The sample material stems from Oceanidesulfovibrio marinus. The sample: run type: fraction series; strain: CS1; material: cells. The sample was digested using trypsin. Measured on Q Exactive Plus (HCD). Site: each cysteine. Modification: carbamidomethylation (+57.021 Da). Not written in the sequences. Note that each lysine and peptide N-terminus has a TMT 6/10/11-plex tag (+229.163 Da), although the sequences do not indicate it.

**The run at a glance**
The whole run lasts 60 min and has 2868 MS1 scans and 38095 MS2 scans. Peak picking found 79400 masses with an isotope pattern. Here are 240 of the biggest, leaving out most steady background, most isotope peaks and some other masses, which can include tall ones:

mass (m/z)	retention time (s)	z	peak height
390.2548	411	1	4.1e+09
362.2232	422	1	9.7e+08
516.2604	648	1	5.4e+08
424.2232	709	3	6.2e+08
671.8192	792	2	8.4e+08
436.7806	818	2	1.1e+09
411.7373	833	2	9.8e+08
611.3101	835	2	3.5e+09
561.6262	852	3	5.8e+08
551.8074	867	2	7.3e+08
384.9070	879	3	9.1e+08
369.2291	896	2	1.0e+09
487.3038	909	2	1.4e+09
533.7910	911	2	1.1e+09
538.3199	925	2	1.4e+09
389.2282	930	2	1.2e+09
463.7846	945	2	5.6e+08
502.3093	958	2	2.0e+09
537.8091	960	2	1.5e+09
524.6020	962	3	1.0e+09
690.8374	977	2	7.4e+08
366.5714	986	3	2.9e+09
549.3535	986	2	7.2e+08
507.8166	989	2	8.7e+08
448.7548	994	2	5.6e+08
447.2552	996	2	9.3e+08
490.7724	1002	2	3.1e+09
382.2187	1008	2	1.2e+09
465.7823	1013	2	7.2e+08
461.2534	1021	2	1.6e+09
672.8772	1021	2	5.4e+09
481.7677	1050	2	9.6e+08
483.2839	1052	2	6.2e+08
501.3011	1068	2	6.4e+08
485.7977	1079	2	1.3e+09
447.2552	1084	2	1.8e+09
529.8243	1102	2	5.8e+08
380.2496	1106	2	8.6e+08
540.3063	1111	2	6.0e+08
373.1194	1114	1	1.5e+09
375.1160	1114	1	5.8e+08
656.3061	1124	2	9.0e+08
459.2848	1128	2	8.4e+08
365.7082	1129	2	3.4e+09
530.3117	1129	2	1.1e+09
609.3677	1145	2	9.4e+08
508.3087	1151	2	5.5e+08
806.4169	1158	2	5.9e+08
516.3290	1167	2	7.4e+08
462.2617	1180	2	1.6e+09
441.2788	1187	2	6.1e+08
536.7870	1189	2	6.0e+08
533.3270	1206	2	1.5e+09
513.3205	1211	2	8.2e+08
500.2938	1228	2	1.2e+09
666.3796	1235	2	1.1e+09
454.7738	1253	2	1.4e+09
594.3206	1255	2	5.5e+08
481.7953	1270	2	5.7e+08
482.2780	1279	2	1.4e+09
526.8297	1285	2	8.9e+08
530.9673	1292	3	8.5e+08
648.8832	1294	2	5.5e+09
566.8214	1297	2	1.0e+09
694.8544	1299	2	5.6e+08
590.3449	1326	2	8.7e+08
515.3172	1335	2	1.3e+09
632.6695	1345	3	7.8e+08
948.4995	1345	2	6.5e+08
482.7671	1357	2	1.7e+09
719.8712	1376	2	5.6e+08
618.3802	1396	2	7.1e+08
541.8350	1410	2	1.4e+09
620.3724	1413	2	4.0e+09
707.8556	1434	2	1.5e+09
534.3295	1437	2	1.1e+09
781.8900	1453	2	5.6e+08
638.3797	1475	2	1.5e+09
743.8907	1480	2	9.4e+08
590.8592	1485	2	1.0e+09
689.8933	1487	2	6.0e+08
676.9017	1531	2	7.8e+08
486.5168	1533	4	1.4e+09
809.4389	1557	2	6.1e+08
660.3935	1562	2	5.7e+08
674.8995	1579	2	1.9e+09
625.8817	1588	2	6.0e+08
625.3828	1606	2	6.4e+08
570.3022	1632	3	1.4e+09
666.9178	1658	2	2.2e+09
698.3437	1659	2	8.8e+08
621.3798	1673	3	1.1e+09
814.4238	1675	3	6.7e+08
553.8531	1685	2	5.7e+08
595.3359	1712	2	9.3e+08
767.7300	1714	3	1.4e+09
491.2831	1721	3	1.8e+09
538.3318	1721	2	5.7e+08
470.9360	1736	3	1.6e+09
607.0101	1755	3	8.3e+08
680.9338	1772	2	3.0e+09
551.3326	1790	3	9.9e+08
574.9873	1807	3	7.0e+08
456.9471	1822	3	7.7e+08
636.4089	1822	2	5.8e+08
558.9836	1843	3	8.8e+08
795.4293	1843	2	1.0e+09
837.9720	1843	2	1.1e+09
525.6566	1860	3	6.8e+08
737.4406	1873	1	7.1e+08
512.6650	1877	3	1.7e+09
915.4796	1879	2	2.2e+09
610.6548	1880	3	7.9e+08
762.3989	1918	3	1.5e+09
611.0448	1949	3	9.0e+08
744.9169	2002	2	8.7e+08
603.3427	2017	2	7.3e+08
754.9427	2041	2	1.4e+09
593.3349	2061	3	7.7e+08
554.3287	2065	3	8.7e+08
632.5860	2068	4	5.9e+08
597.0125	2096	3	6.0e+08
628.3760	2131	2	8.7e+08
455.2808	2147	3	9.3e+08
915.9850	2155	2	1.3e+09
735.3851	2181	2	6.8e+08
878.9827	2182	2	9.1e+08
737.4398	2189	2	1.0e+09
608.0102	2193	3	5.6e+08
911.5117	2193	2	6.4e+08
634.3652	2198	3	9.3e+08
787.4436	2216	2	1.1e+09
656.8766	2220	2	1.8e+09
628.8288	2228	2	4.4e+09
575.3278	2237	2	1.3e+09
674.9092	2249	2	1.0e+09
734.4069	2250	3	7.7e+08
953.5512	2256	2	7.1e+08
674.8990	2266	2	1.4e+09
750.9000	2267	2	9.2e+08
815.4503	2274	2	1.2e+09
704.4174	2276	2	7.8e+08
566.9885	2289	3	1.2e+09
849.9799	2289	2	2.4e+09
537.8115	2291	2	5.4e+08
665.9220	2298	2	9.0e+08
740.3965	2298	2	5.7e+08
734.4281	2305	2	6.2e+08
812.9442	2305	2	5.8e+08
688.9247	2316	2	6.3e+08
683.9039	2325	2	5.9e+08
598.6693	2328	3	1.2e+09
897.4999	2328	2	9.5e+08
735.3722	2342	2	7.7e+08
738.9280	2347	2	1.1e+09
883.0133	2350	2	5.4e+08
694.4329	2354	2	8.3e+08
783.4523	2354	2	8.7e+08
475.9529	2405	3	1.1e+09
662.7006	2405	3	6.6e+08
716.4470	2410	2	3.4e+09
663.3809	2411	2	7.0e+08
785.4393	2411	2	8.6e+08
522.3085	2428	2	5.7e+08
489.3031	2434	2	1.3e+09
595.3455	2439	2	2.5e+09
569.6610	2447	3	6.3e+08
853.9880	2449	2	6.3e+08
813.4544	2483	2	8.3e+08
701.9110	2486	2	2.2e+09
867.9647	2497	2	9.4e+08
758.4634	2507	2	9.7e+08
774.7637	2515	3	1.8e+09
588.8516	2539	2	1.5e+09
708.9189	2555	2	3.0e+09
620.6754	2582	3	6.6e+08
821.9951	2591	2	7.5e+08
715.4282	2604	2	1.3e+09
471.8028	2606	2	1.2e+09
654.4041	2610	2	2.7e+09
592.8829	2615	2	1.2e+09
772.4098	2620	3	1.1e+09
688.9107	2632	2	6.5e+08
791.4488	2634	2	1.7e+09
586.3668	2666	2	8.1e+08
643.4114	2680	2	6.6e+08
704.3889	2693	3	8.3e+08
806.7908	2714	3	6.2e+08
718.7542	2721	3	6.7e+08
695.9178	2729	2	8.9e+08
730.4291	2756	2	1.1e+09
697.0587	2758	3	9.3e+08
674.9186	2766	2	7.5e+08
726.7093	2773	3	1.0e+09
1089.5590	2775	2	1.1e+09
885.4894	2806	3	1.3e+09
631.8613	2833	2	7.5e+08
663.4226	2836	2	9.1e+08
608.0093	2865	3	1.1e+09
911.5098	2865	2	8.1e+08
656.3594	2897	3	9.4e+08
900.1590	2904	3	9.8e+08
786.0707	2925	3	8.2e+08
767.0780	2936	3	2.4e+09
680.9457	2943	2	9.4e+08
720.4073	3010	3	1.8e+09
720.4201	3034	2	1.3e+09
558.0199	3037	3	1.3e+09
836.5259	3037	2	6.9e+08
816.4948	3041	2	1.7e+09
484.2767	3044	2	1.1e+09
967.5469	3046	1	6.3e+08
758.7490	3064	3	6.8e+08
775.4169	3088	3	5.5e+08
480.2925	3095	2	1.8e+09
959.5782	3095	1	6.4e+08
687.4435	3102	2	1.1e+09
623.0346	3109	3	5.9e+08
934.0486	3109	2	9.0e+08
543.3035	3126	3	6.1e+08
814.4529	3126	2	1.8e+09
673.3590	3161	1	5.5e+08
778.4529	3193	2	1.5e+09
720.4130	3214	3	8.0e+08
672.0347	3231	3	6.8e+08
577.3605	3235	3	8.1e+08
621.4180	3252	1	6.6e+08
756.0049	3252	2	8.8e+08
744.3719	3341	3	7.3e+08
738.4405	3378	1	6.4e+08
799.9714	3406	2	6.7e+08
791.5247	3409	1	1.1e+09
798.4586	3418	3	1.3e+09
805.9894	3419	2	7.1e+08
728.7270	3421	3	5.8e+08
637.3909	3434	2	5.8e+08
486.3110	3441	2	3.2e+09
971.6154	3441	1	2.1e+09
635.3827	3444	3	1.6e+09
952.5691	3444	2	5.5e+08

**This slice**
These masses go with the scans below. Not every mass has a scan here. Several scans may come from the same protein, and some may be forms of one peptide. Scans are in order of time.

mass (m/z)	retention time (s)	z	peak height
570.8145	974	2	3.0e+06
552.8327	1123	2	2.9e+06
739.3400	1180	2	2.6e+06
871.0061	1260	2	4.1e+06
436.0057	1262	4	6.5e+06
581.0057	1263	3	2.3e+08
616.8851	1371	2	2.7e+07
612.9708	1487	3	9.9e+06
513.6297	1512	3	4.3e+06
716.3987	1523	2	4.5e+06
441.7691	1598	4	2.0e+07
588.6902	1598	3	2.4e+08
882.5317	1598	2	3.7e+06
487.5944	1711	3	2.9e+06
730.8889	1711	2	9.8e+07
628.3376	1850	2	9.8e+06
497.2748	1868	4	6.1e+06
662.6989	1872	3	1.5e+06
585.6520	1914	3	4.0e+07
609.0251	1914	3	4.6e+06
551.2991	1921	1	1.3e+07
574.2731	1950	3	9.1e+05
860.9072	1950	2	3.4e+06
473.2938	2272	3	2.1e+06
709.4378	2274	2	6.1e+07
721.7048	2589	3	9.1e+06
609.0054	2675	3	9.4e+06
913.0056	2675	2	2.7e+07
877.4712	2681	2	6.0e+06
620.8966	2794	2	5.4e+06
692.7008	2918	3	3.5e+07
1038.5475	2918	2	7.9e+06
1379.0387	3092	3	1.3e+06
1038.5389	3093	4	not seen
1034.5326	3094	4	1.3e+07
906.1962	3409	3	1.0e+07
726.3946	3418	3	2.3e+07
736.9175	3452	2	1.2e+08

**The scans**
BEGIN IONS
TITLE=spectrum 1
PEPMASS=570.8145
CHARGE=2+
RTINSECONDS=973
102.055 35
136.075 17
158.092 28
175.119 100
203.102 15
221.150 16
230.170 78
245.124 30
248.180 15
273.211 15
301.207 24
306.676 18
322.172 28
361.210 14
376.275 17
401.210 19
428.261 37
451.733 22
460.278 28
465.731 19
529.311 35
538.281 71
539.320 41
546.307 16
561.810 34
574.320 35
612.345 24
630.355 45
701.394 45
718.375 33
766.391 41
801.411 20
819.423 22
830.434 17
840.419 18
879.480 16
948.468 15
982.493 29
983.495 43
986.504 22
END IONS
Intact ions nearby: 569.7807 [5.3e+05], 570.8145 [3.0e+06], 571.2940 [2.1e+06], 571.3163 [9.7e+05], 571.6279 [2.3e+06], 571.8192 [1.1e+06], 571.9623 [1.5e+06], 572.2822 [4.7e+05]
Assignment: ASASYGLSR
Confidence: near certain, 99%
Explained peaks: Y immonium 136.075; y1-NH3 158.092; y1 175.119; tag ion 230.170; y2-NH3 245.124; a1 273.211; b1 301.207; b4 546.307; parent-H2O++ 561.810; b6 766.391; y8 840.419; b7 879.480

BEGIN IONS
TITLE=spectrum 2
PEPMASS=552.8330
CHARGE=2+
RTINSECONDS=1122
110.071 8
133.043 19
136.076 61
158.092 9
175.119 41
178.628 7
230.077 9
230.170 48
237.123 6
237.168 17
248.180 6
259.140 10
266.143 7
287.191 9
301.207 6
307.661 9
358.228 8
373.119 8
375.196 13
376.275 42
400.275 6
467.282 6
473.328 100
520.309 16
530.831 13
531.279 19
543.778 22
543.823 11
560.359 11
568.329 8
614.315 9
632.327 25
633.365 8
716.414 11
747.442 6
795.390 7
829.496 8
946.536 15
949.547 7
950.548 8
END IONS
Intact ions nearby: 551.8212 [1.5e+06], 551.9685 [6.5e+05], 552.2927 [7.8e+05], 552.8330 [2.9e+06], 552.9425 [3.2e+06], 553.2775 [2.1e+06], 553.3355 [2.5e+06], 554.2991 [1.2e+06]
Assignment: QTSIGITR
Confidence: near certain, 98%
Explained peaks: y1-NH3 158.092; y1 175.119; tag ion 230.170; y2-NH3 259.140; b1 358.228; parent-H2O++ 543.823; b5 716.414; y7 747.442; b6 829.496

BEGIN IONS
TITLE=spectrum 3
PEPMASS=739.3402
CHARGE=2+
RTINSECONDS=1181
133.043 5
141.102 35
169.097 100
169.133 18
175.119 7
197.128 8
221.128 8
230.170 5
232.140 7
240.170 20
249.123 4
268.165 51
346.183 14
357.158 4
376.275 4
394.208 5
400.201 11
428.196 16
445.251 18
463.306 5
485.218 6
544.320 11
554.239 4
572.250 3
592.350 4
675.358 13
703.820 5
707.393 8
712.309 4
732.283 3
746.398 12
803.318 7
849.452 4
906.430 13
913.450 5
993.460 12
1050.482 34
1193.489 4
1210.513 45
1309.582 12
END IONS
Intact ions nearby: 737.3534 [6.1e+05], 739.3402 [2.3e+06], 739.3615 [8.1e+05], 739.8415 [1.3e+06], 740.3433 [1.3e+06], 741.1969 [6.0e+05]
Assignment: unknown

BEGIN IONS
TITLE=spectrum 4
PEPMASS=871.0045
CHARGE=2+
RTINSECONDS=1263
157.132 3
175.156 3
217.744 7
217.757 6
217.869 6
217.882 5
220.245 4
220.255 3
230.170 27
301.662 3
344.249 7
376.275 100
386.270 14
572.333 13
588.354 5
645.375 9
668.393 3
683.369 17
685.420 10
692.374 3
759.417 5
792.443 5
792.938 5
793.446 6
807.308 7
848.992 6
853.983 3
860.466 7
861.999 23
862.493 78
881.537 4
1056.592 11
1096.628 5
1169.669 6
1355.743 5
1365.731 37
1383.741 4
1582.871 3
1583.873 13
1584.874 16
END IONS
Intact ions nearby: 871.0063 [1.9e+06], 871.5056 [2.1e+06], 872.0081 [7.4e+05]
Assignment: RGELPVTNGPDK
Confidence: near certain, 99%
Explained peaks: tag ion 230.170; y1 376.275; b1 386.270; b3 572.333; y3 588.354; y4 645.375; b4-NH3 668.393; b11++ 683.369; b4 685.420; y5 759.417; y6 860.466; parent-H2O++ 861.999; parent-NH3++ 862.493; b6 881.537; y8 1056.592; b8 1096.628; y9 1169.669; y11 1355.743; b11 1365.731

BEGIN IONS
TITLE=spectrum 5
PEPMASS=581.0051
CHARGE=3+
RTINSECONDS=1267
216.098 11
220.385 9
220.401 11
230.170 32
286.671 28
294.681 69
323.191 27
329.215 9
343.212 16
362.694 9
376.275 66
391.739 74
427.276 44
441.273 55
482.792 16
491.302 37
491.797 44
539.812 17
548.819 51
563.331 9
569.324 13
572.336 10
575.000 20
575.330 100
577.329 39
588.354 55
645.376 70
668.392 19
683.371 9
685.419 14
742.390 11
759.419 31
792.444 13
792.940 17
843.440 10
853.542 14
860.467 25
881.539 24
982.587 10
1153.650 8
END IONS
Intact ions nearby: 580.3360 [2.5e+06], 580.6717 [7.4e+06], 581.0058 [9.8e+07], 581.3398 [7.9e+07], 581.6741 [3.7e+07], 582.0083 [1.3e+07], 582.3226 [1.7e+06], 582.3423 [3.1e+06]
The same neutral mass as scan 4, in a different charge state and at about the same time. Shared peaks include scan 4's b4, b6, b11++, y1, y3, y4, y5 and y6.
Assignment: RGELPVTNGPDK
Confidence: near certain, 99%
Explained peaks: int. TN 216.098; tag ion 230.170; b3++ 286.671; y3++ 294.681; y4++ 323.191; b4++ 343.212; y1 376.275; b5++ 391.739; b6++ 441.273; b7-H2O++ 482.792; y2 491.302; b7++ 491.797; b8-H2O++ 539.812; b8++ 548.819; b3 572.336; parent-H2O+++ 575.000; parent-NH3+++ 575.330; b9++ 577.329; y3 588.354; y4 645.376; b4-NH3 668.392; b11++ 683.371; b4 685.419; y5-NH3 742.390; y5 759.419; y6-NH3 843.440; a6 853.542; y6 860.467; b6 881.539; b7 982.587; b9 1153.650

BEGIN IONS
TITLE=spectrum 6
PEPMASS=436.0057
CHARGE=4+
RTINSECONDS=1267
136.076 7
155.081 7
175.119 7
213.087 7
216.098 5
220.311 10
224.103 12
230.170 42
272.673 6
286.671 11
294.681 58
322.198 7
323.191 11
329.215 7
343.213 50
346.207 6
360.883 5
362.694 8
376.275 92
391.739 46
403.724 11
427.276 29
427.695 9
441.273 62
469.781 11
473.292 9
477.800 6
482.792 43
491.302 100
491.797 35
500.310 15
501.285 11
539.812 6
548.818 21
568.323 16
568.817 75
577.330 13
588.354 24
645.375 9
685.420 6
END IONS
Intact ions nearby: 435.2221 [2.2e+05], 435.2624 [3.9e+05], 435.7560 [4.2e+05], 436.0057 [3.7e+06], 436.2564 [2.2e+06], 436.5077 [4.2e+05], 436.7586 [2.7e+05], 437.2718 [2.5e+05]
Same neutral mass as scan 5, in a different charge state and at about the same time. The peaks in common include scan 5's b8++, b9++, y1, y2, y3, y3++, y4 and y4++.
Assignment: RGELPVTNGPDK
Confidence: near certain, 99%
Explained peaks: int. GP 155.081; int. PD 213.087; int. TN 216.098; tag ion 230.170; b3++ 286.671; y3++ 294.681; y4++ 323.191; b4++ 343.213; y1 376.275; b5++ 391.739; b6++ 441.273; y2-H2O 473.292; b7-H2O++ 482.792; y2 491.302; b7++ 491.797; b8-H2O++ 539.812; b8++ 548.818; b9-H2O++ 568.323; b9-NH3++ 568.817; b9++ 577.330; y3 588.354; y4 645.375; b4 685.420

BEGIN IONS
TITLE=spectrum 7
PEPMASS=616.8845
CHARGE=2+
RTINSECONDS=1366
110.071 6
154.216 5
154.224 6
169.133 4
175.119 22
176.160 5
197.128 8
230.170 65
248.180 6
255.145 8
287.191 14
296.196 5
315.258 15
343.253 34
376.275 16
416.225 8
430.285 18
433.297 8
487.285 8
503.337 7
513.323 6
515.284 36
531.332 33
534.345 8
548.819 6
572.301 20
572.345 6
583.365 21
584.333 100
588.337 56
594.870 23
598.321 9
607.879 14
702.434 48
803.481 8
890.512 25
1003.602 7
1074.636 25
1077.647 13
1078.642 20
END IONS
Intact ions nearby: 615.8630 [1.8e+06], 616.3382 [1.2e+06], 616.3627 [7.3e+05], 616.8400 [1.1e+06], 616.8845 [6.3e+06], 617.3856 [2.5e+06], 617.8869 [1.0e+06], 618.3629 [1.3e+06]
Assignment: LSTPATGK
Confidence: near certain, 99%
Explained peaks: tag ion 230.170; a1 315.258; b1 343.253; y1 376.275; b2 430.285; y2 433.297; a3 503.337; b3-H2O 513.323; b3 531.332; y3 534.345; parent-H2O++ 607.879; y5 702.434; y6 803.481; y7 890.512

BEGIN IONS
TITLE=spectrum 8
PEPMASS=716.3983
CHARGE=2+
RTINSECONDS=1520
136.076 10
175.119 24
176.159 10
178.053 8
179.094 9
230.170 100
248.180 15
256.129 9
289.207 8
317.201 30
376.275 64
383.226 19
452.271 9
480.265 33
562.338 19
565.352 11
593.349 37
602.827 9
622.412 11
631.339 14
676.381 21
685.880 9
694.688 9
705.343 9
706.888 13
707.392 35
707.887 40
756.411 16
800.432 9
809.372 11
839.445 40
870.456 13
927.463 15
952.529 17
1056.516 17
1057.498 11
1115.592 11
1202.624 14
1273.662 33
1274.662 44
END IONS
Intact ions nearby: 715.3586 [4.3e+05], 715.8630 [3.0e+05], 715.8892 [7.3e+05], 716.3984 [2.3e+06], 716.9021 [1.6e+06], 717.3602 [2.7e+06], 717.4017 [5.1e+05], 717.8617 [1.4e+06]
Assignment: SYIYNGEK
Confidence: near certain, 99%
Explained peaks: Y immonium 136.076; tag ion 230.170; a1 289.207; b1 317.201; y1 376.275; a2 452.271; b2 480.265; y3 562.338; a3 565.352; b3 593.349; y4 676.381; parent-H2O++ 707.392; parent-NH3++ 707.887; b4 756.411; y5 839.445; b5 870.456; y6 952.529; b7 1056.516; y7 1115.592

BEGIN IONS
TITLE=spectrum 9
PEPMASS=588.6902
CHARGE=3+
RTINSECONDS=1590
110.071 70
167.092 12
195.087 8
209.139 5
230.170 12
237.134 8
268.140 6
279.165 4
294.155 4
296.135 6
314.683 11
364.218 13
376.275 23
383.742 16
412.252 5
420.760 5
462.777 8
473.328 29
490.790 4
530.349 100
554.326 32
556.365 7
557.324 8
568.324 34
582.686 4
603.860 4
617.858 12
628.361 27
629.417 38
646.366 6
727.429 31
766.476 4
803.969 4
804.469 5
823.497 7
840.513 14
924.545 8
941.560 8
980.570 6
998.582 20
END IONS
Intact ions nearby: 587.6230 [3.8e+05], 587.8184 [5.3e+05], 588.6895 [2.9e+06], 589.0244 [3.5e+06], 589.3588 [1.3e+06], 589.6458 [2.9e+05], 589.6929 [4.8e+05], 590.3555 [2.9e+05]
Assignment: AGAQAVITGHVGPK
Confidence: near certain, 99%
Explained peaks: H immonium 110.071; int. GH-CO 167.092; int. GH 195.087; int. HV-CO 209.139; tag ion 230.170; int. HV 237.134; int. GHV 294.155; int. TGH 296.135; y1 376.275; y5++ 383.742; y6++ 412.252; y7++ 462.777; y2 473.328; y3 530.349; b4 557.324; b10++ 568.324; parent-H2O+++ 582.686; b11++ 617.858; b5 628.361; y4 629.417; b12++ 646.366; b6 727.429; y5 766.476; y6 823.497; b7 840.513; y7 924.545; b8 941.560; b9-H2O 980.570; b9 998.582

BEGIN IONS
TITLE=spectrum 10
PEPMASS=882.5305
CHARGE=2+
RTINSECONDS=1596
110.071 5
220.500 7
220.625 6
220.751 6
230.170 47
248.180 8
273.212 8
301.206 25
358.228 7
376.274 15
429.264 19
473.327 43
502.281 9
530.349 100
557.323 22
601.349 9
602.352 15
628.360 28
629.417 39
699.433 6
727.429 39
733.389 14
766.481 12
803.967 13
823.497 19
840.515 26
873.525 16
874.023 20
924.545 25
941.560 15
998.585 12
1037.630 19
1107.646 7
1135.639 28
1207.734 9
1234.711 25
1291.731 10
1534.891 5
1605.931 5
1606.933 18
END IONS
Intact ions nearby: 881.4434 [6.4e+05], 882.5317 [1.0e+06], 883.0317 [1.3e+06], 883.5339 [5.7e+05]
Same neutral mass as scan 9, in a different charge state and at about the same time. Shared peaks include that scan's b9, y1, y2, y3, y4, y5, y6 and y7.
Assignment: AGAQAVITGHVGPK
Confidence: near certain, 99%
Explained peaks: H immonium 110.071; tag ion 230.170; a1 273.212; b1 301.206; b2 358.228; y1 376.274; b3 429.264; y2 473.327; y3 530.349; b4 557.323; b5 628.360; y4 629.417; a6 699.433; b6 727.429; y5 766.481; y6 823.497; b7 840.515; parent-H2O++ 873.525; parent-NH3++ 874.023; y7 924.545; b8 941.560; b9 998.585; y8 1037.630; a10 1107.646; b10 1135.639; y10 1207.734; b11 1234.711; b12 1291.731

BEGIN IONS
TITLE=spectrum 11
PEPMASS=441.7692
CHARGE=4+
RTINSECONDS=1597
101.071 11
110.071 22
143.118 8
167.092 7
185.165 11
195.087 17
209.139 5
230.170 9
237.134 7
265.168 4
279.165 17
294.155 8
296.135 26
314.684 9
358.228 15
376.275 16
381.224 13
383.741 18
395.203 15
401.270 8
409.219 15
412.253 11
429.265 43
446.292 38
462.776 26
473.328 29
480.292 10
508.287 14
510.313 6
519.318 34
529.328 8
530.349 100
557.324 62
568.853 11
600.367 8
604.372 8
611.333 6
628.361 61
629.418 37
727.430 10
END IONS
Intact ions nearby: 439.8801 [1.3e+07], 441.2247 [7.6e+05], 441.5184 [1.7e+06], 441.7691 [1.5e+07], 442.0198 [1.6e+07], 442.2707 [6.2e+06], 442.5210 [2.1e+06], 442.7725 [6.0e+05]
The same neutral mass as scan 9, in a different charge state and at about the same time. Shared peaks include scan 9's b6, y1, y2, y3, y4, y5++, y6++ and y7++.
Assignment: AGAQAVITGHVGPK
Confidence: near certain, 99%
Explained peaks: Q immonium 101.071; H immonium 110.071; int. GH-CO 167.092; int. GH 195.087; int. HV-CO 209.139; tag ion 230.170; int. HV 237.134; int. GHV 294.155; int. TGH 296.135; b2 358.228; y1 376.275; y5++ 383.741; int. TGHV 395.203; a3 401.270; int. ITGH 409.219; y6++ 412.253; b3 429.265; y7++ 462.776; y2 473.328; y8-H2O++ 510.313; y8++ 519.318; a4 529.328; y3 530.349; b4 557.324; y9++ 568.853; a5 600.367; y10++ 604.372; b5-NH3 611.333; b5 628.361; y4 629.418; b6 727.430

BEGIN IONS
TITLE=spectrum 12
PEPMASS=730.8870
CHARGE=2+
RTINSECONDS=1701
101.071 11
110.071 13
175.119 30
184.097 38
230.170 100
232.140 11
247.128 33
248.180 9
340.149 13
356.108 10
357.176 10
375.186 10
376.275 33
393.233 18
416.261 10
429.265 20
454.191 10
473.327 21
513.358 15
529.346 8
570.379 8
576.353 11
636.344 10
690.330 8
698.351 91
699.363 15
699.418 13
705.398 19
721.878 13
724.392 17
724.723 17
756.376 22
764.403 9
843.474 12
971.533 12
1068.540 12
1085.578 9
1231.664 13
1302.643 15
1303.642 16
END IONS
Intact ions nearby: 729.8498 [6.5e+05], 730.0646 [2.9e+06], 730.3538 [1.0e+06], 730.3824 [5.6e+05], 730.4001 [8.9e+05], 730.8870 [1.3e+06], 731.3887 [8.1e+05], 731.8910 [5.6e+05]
Assignment: YTFDEAEK
Confidence: near certain, 99%
Explained peaks: tag ion 230.170; y1 376.275; b1 393.233; y3 576.353; y4 705.398; parent-H2O++ 721.878; b4 756.376; y7 1068.540

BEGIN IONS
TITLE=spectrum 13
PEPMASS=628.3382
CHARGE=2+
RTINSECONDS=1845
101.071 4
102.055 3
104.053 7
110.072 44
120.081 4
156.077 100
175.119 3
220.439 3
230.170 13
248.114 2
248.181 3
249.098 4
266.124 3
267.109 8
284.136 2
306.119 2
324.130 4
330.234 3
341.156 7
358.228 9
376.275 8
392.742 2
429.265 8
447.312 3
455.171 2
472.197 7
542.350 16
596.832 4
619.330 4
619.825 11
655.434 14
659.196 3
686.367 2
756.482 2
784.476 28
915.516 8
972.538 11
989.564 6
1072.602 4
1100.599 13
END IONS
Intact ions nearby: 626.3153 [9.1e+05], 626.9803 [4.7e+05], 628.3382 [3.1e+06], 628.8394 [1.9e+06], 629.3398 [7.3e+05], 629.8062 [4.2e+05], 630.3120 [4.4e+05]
Assignment: QALLEMGQH
Confidence: near certain, 99%
Explained peaks: Q immonium 101.071; E immonium 102.055; M immonium 104.053; H immonium 110.072; y1 156.077; tag ion 230.170; y2-H2O 266.124; y2-NH3 267.109; y2 284.136; y3-NH3 324.130; a1 330.234; y3 341.156; b1 358.228; b2 429.265; y4-NH3 455.171; y4 472.197; b3 542.350; parent-H2O++ 619.330; parent-NH3++ 619.825; b4 655.434; a5 756.482; b5 784.476; b6 915.516; b7 972.538; a8 1072.602; b8 1100.599

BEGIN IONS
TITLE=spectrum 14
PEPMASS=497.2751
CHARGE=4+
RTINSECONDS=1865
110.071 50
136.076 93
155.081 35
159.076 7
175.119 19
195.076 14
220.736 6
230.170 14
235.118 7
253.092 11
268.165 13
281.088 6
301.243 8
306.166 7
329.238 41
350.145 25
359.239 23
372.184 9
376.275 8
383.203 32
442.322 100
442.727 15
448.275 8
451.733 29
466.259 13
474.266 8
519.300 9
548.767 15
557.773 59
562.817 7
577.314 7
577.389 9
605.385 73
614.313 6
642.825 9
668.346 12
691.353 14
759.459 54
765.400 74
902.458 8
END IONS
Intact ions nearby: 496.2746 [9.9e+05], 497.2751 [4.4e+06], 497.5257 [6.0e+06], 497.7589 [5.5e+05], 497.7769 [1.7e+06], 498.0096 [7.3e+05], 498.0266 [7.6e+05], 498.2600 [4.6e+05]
Assignment: VLYPGLPDHPGHDIAR
Confidence: near certain, 99%
Explained peaks: H immonium 110.071; Y immonium 136.076; int. PG 155.081; y1 175.119; tag ion 230.170; int. HP 235.118; int. DH 253.092; int. PGL 268.165; a1 301.243; y5++ 306.166; b1 329.238; int. PDH 350.145; y3 359.239; y10+++ 372.184; y7++ 383.203; b2 442.322; y8-H2O++ 442.727; y8++ 451.733; y4 474.266; y10-H2O++ 548.767; y10++ 557.773; a3 577.389; b3 605.385; y11++ 614.313; y12++ 642.825; y6 668.346; y13++ 691.353; b5 759.459; y7 765.400; y8 902.458

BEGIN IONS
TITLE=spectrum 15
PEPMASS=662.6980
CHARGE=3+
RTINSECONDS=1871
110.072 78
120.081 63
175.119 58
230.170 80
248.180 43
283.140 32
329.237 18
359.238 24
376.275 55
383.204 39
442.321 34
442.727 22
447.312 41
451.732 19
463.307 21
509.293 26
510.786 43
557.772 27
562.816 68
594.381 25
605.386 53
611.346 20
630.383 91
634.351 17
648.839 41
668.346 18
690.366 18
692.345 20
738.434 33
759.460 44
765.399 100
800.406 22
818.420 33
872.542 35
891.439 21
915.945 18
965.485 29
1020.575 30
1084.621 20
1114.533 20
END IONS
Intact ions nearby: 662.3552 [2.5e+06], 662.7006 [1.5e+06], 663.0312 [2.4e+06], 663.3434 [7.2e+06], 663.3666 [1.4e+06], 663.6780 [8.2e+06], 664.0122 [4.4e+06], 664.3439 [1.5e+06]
The same neutral mass as scan 14, at another charge and at about the same time. The peaks in common include that scan's b5, y1, y3, y6, y7, y7++, y8++ and y10++.
Assignment: VLYPGLPDHPGHDIAR
Confidence: near certain, 99%
Explained peaks: H immonium 110.072; y1 175.119; tag ion 230.170; b1 329.237; y3 359.238; y7++ 383.204; b2 442.321; y8-H2O++ 442.727; y8++ 451.732; y10++ 557.772; b3 605.386; b9++ 611.346; y6 668.346; b5 759.460; y7 765.399; b6 872.542; b8 1084.621; y10 1114.533
Another precursor seems to contribute: AANASSSFPGQGSFAK (3+), giving y1 376.275; y2 447.312; y3 594.381; y5 738.434; b7 818.420; b8 965.485

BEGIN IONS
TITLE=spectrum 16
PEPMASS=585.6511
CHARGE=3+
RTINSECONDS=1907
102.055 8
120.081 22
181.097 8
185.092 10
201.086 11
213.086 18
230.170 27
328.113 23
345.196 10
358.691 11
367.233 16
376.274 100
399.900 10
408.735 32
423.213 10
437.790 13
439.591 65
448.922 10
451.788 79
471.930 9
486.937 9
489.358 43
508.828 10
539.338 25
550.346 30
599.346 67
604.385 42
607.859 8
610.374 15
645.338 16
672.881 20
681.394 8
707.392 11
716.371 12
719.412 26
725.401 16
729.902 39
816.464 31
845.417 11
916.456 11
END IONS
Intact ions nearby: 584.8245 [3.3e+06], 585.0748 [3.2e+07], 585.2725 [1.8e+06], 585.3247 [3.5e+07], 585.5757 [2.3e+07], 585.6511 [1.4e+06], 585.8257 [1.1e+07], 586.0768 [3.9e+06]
Assignment: EGGTAAEALDAYK picked at isotope +1
Confidence: near certain, 99%
Explained peaks: E immonium 102.055; tag ion 230.170; y1 376.274; y2 539.338; y3 610.374; b5 645.338; y4-H2O 707.392; b6 716.371; y4 725.401; b7 845.417; b8 916.456

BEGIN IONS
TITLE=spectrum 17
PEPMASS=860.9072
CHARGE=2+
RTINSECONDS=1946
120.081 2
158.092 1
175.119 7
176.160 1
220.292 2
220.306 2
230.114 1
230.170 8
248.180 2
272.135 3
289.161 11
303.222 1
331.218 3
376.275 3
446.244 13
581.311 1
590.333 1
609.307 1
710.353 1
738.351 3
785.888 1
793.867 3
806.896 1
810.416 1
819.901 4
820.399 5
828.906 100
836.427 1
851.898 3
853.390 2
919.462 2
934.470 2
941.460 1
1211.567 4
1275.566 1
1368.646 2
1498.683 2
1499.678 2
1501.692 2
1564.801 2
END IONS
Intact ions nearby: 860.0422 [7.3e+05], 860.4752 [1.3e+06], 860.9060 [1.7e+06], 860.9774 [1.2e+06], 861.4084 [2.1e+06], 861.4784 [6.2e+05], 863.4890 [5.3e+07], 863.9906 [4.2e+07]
Assignment: TDYEM(ox)LSAFENR
Confidence: near certain, 99%
Explained peaks: F immonium 120.081; y1-NH3 158.092; y1 175.119; tag ion 230.170; y2-NH3 272.135; y2 289.161; a1 303.222; b1 331.218; b2 446.244; a3 581.311; b3 609.307; a4 710.353; b4 738.351; parent-CH4SO++ 828.906; y7 836.427; parent-H2O++ 851.898; y8-CH4SO 919.462; b6-CH4SO 934.470; y10-CH4SO 1211.567; y10 1275.566; b10-CH4SO 1368.646

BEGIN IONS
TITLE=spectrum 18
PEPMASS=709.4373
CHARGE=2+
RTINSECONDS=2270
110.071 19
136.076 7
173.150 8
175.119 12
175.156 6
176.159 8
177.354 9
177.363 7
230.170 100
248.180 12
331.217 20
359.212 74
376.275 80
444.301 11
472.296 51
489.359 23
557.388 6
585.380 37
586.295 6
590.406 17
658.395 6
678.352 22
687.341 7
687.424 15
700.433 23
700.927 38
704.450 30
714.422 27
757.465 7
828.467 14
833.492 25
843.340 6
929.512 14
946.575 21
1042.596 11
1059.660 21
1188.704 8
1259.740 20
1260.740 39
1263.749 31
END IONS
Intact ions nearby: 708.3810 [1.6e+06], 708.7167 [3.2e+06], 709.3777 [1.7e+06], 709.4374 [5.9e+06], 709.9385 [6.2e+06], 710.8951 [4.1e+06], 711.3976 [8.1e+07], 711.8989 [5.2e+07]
Assignment: ELLENTLK
Confidence: near certain, 99%
Explained peaks: tag ion 230.170; a1 331.217; b1 359.212; y1 376.275; a2 444.301; b2 472.296; y2 489.359; a3 557.388; b3 585.380; y3 590.406; y4-NH3 687.424; parent-H2O++ 700.433; parent-NH3++ 700.927; y4 704.450; b4 714.422; b5 828.467; y5 833.492; b6 929.512; y6 946.575; b7 1042.596; y7 1059.660

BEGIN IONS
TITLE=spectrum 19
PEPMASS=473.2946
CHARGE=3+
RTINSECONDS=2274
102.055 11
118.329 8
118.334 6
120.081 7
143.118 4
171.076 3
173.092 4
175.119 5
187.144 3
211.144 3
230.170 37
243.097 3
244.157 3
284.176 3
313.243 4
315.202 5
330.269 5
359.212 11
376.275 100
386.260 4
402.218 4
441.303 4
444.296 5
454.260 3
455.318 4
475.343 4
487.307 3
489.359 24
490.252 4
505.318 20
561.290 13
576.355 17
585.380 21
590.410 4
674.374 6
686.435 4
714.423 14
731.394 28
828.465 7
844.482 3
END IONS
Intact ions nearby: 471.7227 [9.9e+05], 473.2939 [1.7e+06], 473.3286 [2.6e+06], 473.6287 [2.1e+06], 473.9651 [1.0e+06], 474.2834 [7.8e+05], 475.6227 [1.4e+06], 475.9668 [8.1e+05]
The same neutral mass as scan 18, in a different charge state and at about the same time. The peaks in common include that scan's b1, b3, b4, b5, y1, y2 and y3.
Assignment: ELLENTLK
Confidence: near certain, 99%
Explained peaks: E immonium 102.055; tag ion 230.170; b1 359.212; y1 376.275; y2 489.359; b3 585.380; y3 590.410; y4-H2O 686.435; b4 714.423; b5 828.465
Another precursor seems to contribute: EMALGLAEK (3+), giving b2 490.252; y2 505.318; b3 561.290; y3 576.355; b4 674.374; b5 731.394; b6 844.482

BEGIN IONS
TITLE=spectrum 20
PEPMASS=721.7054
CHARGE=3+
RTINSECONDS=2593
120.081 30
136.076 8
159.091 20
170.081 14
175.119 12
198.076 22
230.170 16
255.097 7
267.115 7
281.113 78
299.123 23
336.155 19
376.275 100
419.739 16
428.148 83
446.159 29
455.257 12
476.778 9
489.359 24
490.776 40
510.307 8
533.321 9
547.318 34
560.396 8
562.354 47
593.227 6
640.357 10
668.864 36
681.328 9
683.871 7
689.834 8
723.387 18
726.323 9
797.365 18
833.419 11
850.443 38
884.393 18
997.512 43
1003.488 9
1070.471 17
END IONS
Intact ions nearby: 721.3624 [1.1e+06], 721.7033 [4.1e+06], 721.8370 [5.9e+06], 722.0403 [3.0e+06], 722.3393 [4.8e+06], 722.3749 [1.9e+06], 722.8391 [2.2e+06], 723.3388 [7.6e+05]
Assignment: none found

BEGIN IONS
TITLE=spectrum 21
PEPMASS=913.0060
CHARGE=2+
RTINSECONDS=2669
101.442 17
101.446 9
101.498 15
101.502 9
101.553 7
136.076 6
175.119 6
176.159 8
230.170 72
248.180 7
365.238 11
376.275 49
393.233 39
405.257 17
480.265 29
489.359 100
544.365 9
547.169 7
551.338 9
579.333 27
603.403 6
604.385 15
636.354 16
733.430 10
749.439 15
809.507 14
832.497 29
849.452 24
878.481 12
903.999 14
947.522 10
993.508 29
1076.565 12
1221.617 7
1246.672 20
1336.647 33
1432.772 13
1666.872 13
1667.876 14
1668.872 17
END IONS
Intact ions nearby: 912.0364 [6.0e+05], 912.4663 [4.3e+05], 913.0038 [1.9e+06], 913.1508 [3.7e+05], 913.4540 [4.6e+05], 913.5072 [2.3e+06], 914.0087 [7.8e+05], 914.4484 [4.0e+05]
Assignment: YSVGIEDVEDLK
Confidence: near certain, 99%
Explained peaks: Y immonium 136.076; tag ion 230.170; a1 365.238; y1 376.275; b1 393.233; b2 480.265; y2 489.359; a3 551.338; b3 579.333; y3 604.385; b4 636.354; y4 733.430; b5 749.439; y5 832.497; b6 878.481; parent-H2O++ 903.999; y6 947.522; b7 993.508; y7 1076.565; b9 1221.617; y9 1246.672; b10 1336.647; y11 1432.772

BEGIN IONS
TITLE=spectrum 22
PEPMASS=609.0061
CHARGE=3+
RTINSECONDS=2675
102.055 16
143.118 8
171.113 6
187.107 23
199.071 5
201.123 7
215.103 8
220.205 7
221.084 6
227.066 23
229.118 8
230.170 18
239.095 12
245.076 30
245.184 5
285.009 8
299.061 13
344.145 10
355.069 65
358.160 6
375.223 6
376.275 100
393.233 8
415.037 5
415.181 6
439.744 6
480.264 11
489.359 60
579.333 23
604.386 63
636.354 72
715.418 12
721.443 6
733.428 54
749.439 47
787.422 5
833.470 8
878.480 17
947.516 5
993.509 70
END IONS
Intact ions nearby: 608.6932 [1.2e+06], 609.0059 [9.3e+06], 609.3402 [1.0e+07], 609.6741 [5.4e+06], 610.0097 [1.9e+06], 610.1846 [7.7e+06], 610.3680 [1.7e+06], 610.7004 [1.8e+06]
Same neutral mass as scan 21, in a different charge state and at about the same time. The peaks in common include that scan's b5, b6, b7, y1, y2, y3, y4 and y6.
Assignment: YSVGIEDVEDLK
Confidence: near certain, 99%
Explained peaks: E immonium 102.055; int. GI-CO 143.118; int. GI 171.113; int. SV 187.107; int. VE-CO 201.123; int. DV 215.103; int. ED-H2O 227.066; int. VE 229.118; tag ion 230.170; int. ED 245.076; y2++ 245.184; int. EDV 344.145; int. IED 358.160; y1 376.275; b1 393.233; int. GIED 415.181; b2 480.264; y2 489.359; b3 579.333; y3 604.386; b4 636.354; y4-H2O 715.418; a5 721.443; y4 733.428; b5 749.439; b6 878.480; y6 947.516; b7 993.509

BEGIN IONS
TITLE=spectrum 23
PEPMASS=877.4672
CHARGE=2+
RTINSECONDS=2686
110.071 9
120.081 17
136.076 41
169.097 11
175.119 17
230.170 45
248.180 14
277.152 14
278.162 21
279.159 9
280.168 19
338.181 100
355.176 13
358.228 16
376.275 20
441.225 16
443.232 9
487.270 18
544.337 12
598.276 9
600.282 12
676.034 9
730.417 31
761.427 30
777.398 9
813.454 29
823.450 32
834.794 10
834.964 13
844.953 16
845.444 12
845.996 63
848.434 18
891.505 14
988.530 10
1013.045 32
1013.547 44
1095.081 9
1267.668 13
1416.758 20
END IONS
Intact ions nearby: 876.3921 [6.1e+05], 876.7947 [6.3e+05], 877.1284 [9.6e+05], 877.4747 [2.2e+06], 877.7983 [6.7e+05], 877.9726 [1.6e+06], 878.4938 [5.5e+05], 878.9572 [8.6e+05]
Assignment: QEGPYALIISDYR
Confidence: very likely, 90%
Explained peaks: Y immonium 136.076; y1 175.119; tag ion 230.170; y2 338.181; b1 358.228; b2 487.270; b7 988.530; y11 1267.668; b11 1416.758

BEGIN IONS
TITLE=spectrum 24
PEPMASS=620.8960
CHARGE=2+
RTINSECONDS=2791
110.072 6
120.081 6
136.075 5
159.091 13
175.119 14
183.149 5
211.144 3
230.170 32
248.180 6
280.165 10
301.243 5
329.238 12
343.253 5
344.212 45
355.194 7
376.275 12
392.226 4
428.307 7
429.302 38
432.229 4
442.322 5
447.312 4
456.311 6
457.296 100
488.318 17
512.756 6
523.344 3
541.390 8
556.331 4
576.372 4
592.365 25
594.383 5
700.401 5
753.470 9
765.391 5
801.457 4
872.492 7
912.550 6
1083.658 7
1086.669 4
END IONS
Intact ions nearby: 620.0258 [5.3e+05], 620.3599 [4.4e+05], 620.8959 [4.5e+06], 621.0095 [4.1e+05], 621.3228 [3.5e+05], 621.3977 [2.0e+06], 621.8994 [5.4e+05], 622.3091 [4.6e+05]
Assignment: VVLPDSILR
Confidence: near certain, 98%
Explained peaks: y1 175.119; tag ion 230.170; a1 301.243; b1 329.238; b2 428.307; y4 488.318; b3 541.390; y6 700.401; b5 753.470; y8 912.550

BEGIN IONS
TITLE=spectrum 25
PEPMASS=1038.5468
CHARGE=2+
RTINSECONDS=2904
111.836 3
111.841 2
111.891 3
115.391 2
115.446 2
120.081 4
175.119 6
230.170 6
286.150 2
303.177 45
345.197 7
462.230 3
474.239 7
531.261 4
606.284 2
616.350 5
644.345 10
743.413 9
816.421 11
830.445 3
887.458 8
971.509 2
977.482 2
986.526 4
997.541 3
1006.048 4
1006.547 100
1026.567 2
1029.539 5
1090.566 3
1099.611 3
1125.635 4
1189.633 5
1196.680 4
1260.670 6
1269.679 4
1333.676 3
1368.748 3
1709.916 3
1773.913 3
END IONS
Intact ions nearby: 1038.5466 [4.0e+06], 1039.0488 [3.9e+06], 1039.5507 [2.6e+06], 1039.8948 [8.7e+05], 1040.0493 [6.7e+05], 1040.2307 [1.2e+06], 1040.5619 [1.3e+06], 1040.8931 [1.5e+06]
Assignment: DEGIVSM(ox)LVAPLSTDQR
Confidence: near certain, 99%
Explained peaks: y1 175.119; tag ion 230.170; y2-NH3 286.150; y2 303.177; b1 345.197; b2 474.239; b3 531.261; y5 606.284; a4 616.350; b4 644.345; b5 743.413; y7 816.421; b6 830.445; y8 887.458; b7 977.482; y9 986.526; parent-CH4SO++ 1006.547; b8-CH4SO 1026.567; parent-H2O++ 1029.539; b8 1090.566; y10 1099.611; b9-CH4SO 1125.635; b9 1189.633; b10-CH4SO 1196.680; b10 1260.670; y12-CH4SO 1269.679; y12 1333.676; y13-CH4SO 1368.748; b15-CH4SO 1709.916; b15 1773.913

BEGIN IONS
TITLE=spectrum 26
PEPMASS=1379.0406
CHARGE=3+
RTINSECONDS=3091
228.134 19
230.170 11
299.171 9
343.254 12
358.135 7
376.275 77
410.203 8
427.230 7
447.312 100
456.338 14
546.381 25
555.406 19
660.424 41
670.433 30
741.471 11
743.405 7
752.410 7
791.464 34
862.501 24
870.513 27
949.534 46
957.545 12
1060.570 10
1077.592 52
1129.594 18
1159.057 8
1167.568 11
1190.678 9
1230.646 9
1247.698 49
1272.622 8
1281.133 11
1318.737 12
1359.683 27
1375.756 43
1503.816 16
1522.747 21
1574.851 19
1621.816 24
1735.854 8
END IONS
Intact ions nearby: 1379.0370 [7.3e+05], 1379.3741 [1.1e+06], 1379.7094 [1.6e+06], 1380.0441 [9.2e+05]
Assignment: LLVDAESGDTEYVNNEQNLNLAQGAGIQSAMNVAK
Confidence: near certain, 99%
Explained peaks: int. NL 228.134; tag ion 230.170; int. NLA 299.171; b1 343.254; int. NNE 358.135; y1 376.275; int. NLAQ 427.230; y2 447.312; b2 456.338; y3 546.381; b3 555.406; y4 660.424; b4 670.433; b5 741.471; y13-H2O++ 743.405; y13++ 752.410; y5 791.464; y6 862.501; b6 870.513; y7 949.534; b7 957.545; y8-NH3 1060.570; y8 1077.592; b9 1129.594; y9 1190.678; b10 1230.646; y10 1247.698; y11 1318.737; b11 1359.683; y12 1375.756; y13 1503.816; b12 1522.747; y14 1574.851; b13 1621.816; b14 1735.854

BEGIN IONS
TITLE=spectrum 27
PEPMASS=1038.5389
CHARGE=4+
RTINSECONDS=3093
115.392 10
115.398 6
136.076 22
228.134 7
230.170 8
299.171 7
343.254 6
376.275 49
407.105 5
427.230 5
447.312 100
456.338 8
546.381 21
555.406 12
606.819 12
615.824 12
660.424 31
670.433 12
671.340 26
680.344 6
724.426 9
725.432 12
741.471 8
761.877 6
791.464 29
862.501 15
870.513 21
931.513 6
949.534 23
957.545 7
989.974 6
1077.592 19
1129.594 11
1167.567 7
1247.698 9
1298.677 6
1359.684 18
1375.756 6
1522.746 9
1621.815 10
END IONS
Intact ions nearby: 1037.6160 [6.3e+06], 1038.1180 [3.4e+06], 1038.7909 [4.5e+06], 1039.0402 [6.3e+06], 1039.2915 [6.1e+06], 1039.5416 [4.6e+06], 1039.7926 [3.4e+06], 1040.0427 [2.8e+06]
Relative to scan 26, this peptide measures about 16.03 Da heavier. Recurring here: scan 26's b9, b11, b12, b13, y1, y2, y3 and y4.
Assignment: LLVDAESGDTEYVNNEQNLNLAQGAGIQSAM(ox)NVAK
Confidence: very likely, 90%
Explained peaks: Y immonium 136.076; int. NL 228.134; tag ion 230.170; int. NLA 299.171; b1 343.254; y1 376.275; int. NLAQ 427.230; y2 447.312; b2 456.338; y3 546.381; b3 555.406; y4 660.424; b4 670.433; b5 741.471; b6 870.513; b7 957.545; b9 1129.594; b11 1359.684; b12 1522.746; b13 1621.815

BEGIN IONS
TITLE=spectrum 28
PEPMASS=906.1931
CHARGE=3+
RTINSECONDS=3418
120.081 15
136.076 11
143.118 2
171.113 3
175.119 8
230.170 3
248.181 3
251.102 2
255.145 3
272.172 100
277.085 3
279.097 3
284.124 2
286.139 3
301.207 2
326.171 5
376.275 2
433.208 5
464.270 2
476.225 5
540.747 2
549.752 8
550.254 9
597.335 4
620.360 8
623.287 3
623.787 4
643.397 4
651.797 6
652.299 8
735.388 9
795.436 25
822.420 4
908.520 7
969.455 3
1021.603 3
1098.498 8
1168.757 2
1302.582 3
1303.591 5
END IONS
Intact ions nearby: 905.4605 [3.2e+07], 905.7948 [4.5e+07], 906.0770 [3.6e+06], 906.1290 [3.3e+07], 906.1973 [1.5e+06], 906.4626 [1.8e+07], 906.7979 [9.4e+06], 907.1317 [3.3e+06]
Assignment: none found

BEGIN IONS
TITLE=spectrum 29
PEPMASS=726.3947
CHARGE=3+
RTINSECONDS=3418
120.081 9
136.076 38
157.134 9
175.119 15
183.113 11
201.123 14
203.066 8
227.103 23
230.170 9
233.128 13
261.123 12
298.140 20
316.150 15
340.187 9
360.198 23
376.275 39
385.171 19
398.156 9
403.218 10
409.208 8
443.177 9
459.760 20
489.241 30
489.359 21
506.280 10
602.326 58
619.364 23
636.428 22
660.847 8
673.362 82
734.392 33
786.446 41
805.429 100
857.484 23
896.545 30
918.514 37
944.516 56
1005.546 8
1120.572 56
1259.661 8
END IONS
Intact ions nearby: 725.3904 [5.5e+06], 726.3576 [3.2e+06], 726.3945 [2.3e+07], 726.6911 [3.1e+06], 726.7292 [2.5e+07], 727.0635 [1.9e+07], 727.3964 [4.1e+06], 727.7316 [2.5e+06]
Assignment: EFLN(deam)AISDISALAIENAR
Confidence: near certain, 99%
Explained peaks: F immonium 120.081; y1 175.119; int. IS-H2O 183.113; int. IS 201.123; int. SD 203.066; tag ion 230.170; int. ISD-H2O 298.140; int. ISD 316.150; y3 360.198; y4 489.241; b2 506.280; y5 602.326; b3 619.364; y6 673.362; b4 734.392; y7 786.446; b5 805.429; y8 857.484; b6 918.514; y9 944.516; b7 1005.546; b8 1120.572; y12 1259.661

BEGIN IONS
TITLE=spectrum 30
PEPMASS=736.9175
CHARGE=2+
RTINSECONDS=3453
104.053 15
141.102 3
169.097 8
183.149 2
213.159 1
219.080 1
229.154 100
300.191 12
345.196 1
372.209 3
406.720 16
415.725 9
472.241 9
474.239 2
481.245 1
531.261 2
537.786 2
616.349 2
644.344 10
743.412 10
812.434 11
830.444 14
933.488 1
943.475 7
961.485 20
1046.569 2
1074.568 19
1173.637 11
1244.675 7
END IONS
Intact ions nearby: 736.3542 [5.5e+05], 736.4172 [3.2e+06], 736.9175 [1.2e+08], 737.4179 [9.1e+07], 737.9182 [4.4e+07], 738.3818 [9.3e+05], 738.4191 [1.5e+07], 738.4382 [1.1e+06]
Relative to scan 25, this peptide measures about 603.26 Da lighter. The peaks in common include that scan's b1, b2, b3, b4, b5 and b6.
Assignment: DEGIVSMLVAPL
Confidence: near certain, 99%
Explained peaks: M immonium 104.053; int. AP-CO 141.102; int. AP 169.097; int. IV 213.159; int. SM 219.080; y2 229.154; y3 300.191; b1 345.196; b2 474.239; b3 531.261; a4 616.349; b4 644.344; b5 743.412; b6-H2O 812.434; b6 830.444; a7 933.488; b7-H2O 943.475; b7 961.485; a8 1046.569; b8 1074.568; b9 1173.637; b10 1244.675

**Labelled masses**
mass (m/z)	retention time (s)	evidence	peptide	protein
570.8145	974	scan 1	ASASYGLSR	GAF domain-containing protein (A0A6P1ZK94)
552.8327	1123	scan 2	QTSIGITR	HD domain-containing protein (A0ABX6NJG6)
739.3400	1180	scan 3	no label	-
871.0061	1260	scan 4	RGELPVTNGPDK	Dinitrogenase iron-molybdenum cofactor biosynthesis protein (A0A6P1ZC03)
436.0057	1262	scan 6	RGELPVTNGPDK	Dinitrogenase iron-molybdenum cofactor biosynthesis protein (A0A6P1ZC03)
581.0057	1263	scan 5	RGELPVTNGPDK	Dinitrogenase iron-molybdenum cofactor biosynthesis protein (A0A6P1ZC03)
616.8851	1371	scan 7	LSTPATGK	HD domain-containing protein (A0ABX6NJG6)
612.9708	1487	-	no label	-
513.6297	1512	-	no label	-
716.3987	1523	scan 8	SYIYNGEK	M23 family peptidase (A0A6P1ZIT5)
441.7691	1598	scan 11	AGAQAVITGHVGPK	Dinitrogenase iron-molybdenum cofactor biosynthesis protein (A0A6P1ZC03)
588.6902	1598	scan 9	AGAQAVITGHVGPK	Dinitrogenase iron-molybdenum cofactor biosynthesis protein (A0A6P1ZC03)
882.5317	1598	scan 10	AGAQAVITGHVGPK	Dinitrogenase iron-molybdenum cofactor biosynthesis protein (A0A6P1ZC03)
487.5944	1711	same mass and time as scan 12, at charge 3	YTFDEAEK	GAF domain-containing protein (A0A6P1ZK94)
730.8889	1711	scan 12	YTFDEAEK	GAF domain-containing protein (A0A6P1ZK94)
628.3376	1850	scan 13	QALLEMGQH	M23 family peptidase (A0A6P1ZIT5)
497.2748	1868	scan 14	VLYPGLPDHPGHDIAR	Cystathionine gamma-synthase family protein (A0ABX6NDU8)
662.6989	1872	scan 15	VLYPGLPDHPGHDIAR	Cystathionine gamma-synthase family protein (A0ABX6NDU8)
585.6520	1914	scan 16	EGGTAAEALDAYK picked at isotope +1	Dinitrogenase iron-molybdenum cofactor biosynthesis protein (A0A6P1ZC03)
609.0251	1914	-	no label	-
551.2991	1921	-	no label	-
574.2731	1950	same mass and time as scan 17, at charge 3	TDYEM(ox)LSAFENR	GAF domain-containing protein (A0A6P1ZK94)
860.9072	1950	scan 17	TDYEM(ox)LSAFENR	GAF domain-containing protein (A0A6P1ZK94)
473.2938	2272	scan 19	ELLENTLK	Response regulator (A0ABX6NL02)
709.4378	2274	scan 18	ELLENTLK	Response regulator (A0ABX6NL02)
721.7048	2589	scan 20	no label	-
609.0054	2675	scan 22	YSVGIEDVEDLK	Cystathionine gamma-synthase family protein (A0ABX6NDU8)
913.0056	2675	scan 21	YSVGIEDVEDLK	Cystathionine gamma-synthase family protein (A0ABX6NDU8)
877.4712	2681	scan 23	QEGPYALIISDYR	Response regulator (A0ABX6NL02)
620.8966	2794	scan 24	VVLPDSILR	Response regulator (A0ABX6NL02)
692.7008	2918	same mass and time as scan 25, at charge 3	DEGIVSM(ox)LVAPLSTDQR	GAF domain-containing protein (A0A6P1ZK94)
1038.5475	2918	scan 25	DEGIVSM(ox)LVAPLSTDQR	GAF domain-containing protein (A0A6P1ZK94)
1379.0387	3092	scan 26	LLVDAESGDTEYVNNEQNLNLAQGAGIQSAMNVAK	Dinitrogenase iron-molybdenum cofactor biosynthesis protein (A0A6P1ZC03)
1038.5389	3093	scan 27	LLVDAESGDTEYVNNEQNLNLAQGAGIQSAM(ox)NVAK	Dinitrogenase iron-molybdenum cofactor biosynthesis protein (A0A6P1ZC03)
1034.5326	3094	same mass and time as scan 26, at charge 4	LLVDAESGDTEYVNNEQNLNLAQGAGIQSAMNVAK	Dinitrogenase iron-molybdenum cofactor biosynthesis protein (A0A6P1ZC03)
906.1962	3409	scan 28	no label	-
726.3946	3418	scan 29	EFLN(deam)AISDISALAIENAR	GAF domain-containing protein (A0A6P1ZK94)
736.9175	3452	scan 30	DEGIVSMLVAPL	GAF domain-containing protein (A0A6P1ZK94)

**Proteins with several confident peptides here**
- Scans 1, 12, 17, 25, 29 and 30: 6 peptides of GAF domain-containing protein (DQK91_11215, A0A6P1ZK94). These scans cover residues 58-66, 110-126, 139-164 and 171-182 of its 186 residues.
- Scans 2 and 7: 2 peptides of HD domain-containing protein (E8L03_18110, A0ABX6NJG6). These scans cover residues 109-116 and 123-130 of its 333 residues.
- Scans 4, 5, 6, 9, 10, 11, 16, 26 and 27: 4 peptides of Dinitrogenase iron-molybdenum cofactor biosynthesis protein (DQK91_17270, A0A6P1ZC03). These scans cover residues 27-75 and 91-115 of its 119 residues.
- Scans 8 and 13: 2 peptides of M23 family peptidase (DQK91_06930, A0A6P1ZIT5). These scans cover residues 294-302 and 329-336 of its 463 residues.
- Scans 14, 15, 21 and 22: 2 peptides of Cystathionine gamma-synthase family protein (E8L03_07280, A0ABX6NDU8). These scans cover residues 286-301 and 374-385 of its 393 residues.
- Scans 18, 19, 23 and 24: 3 peptides of Response regulator (E8L03_15860, A0ABX6NL02). These scans cover residues 44-56, 131-138 and 193-201 of its 406 residues.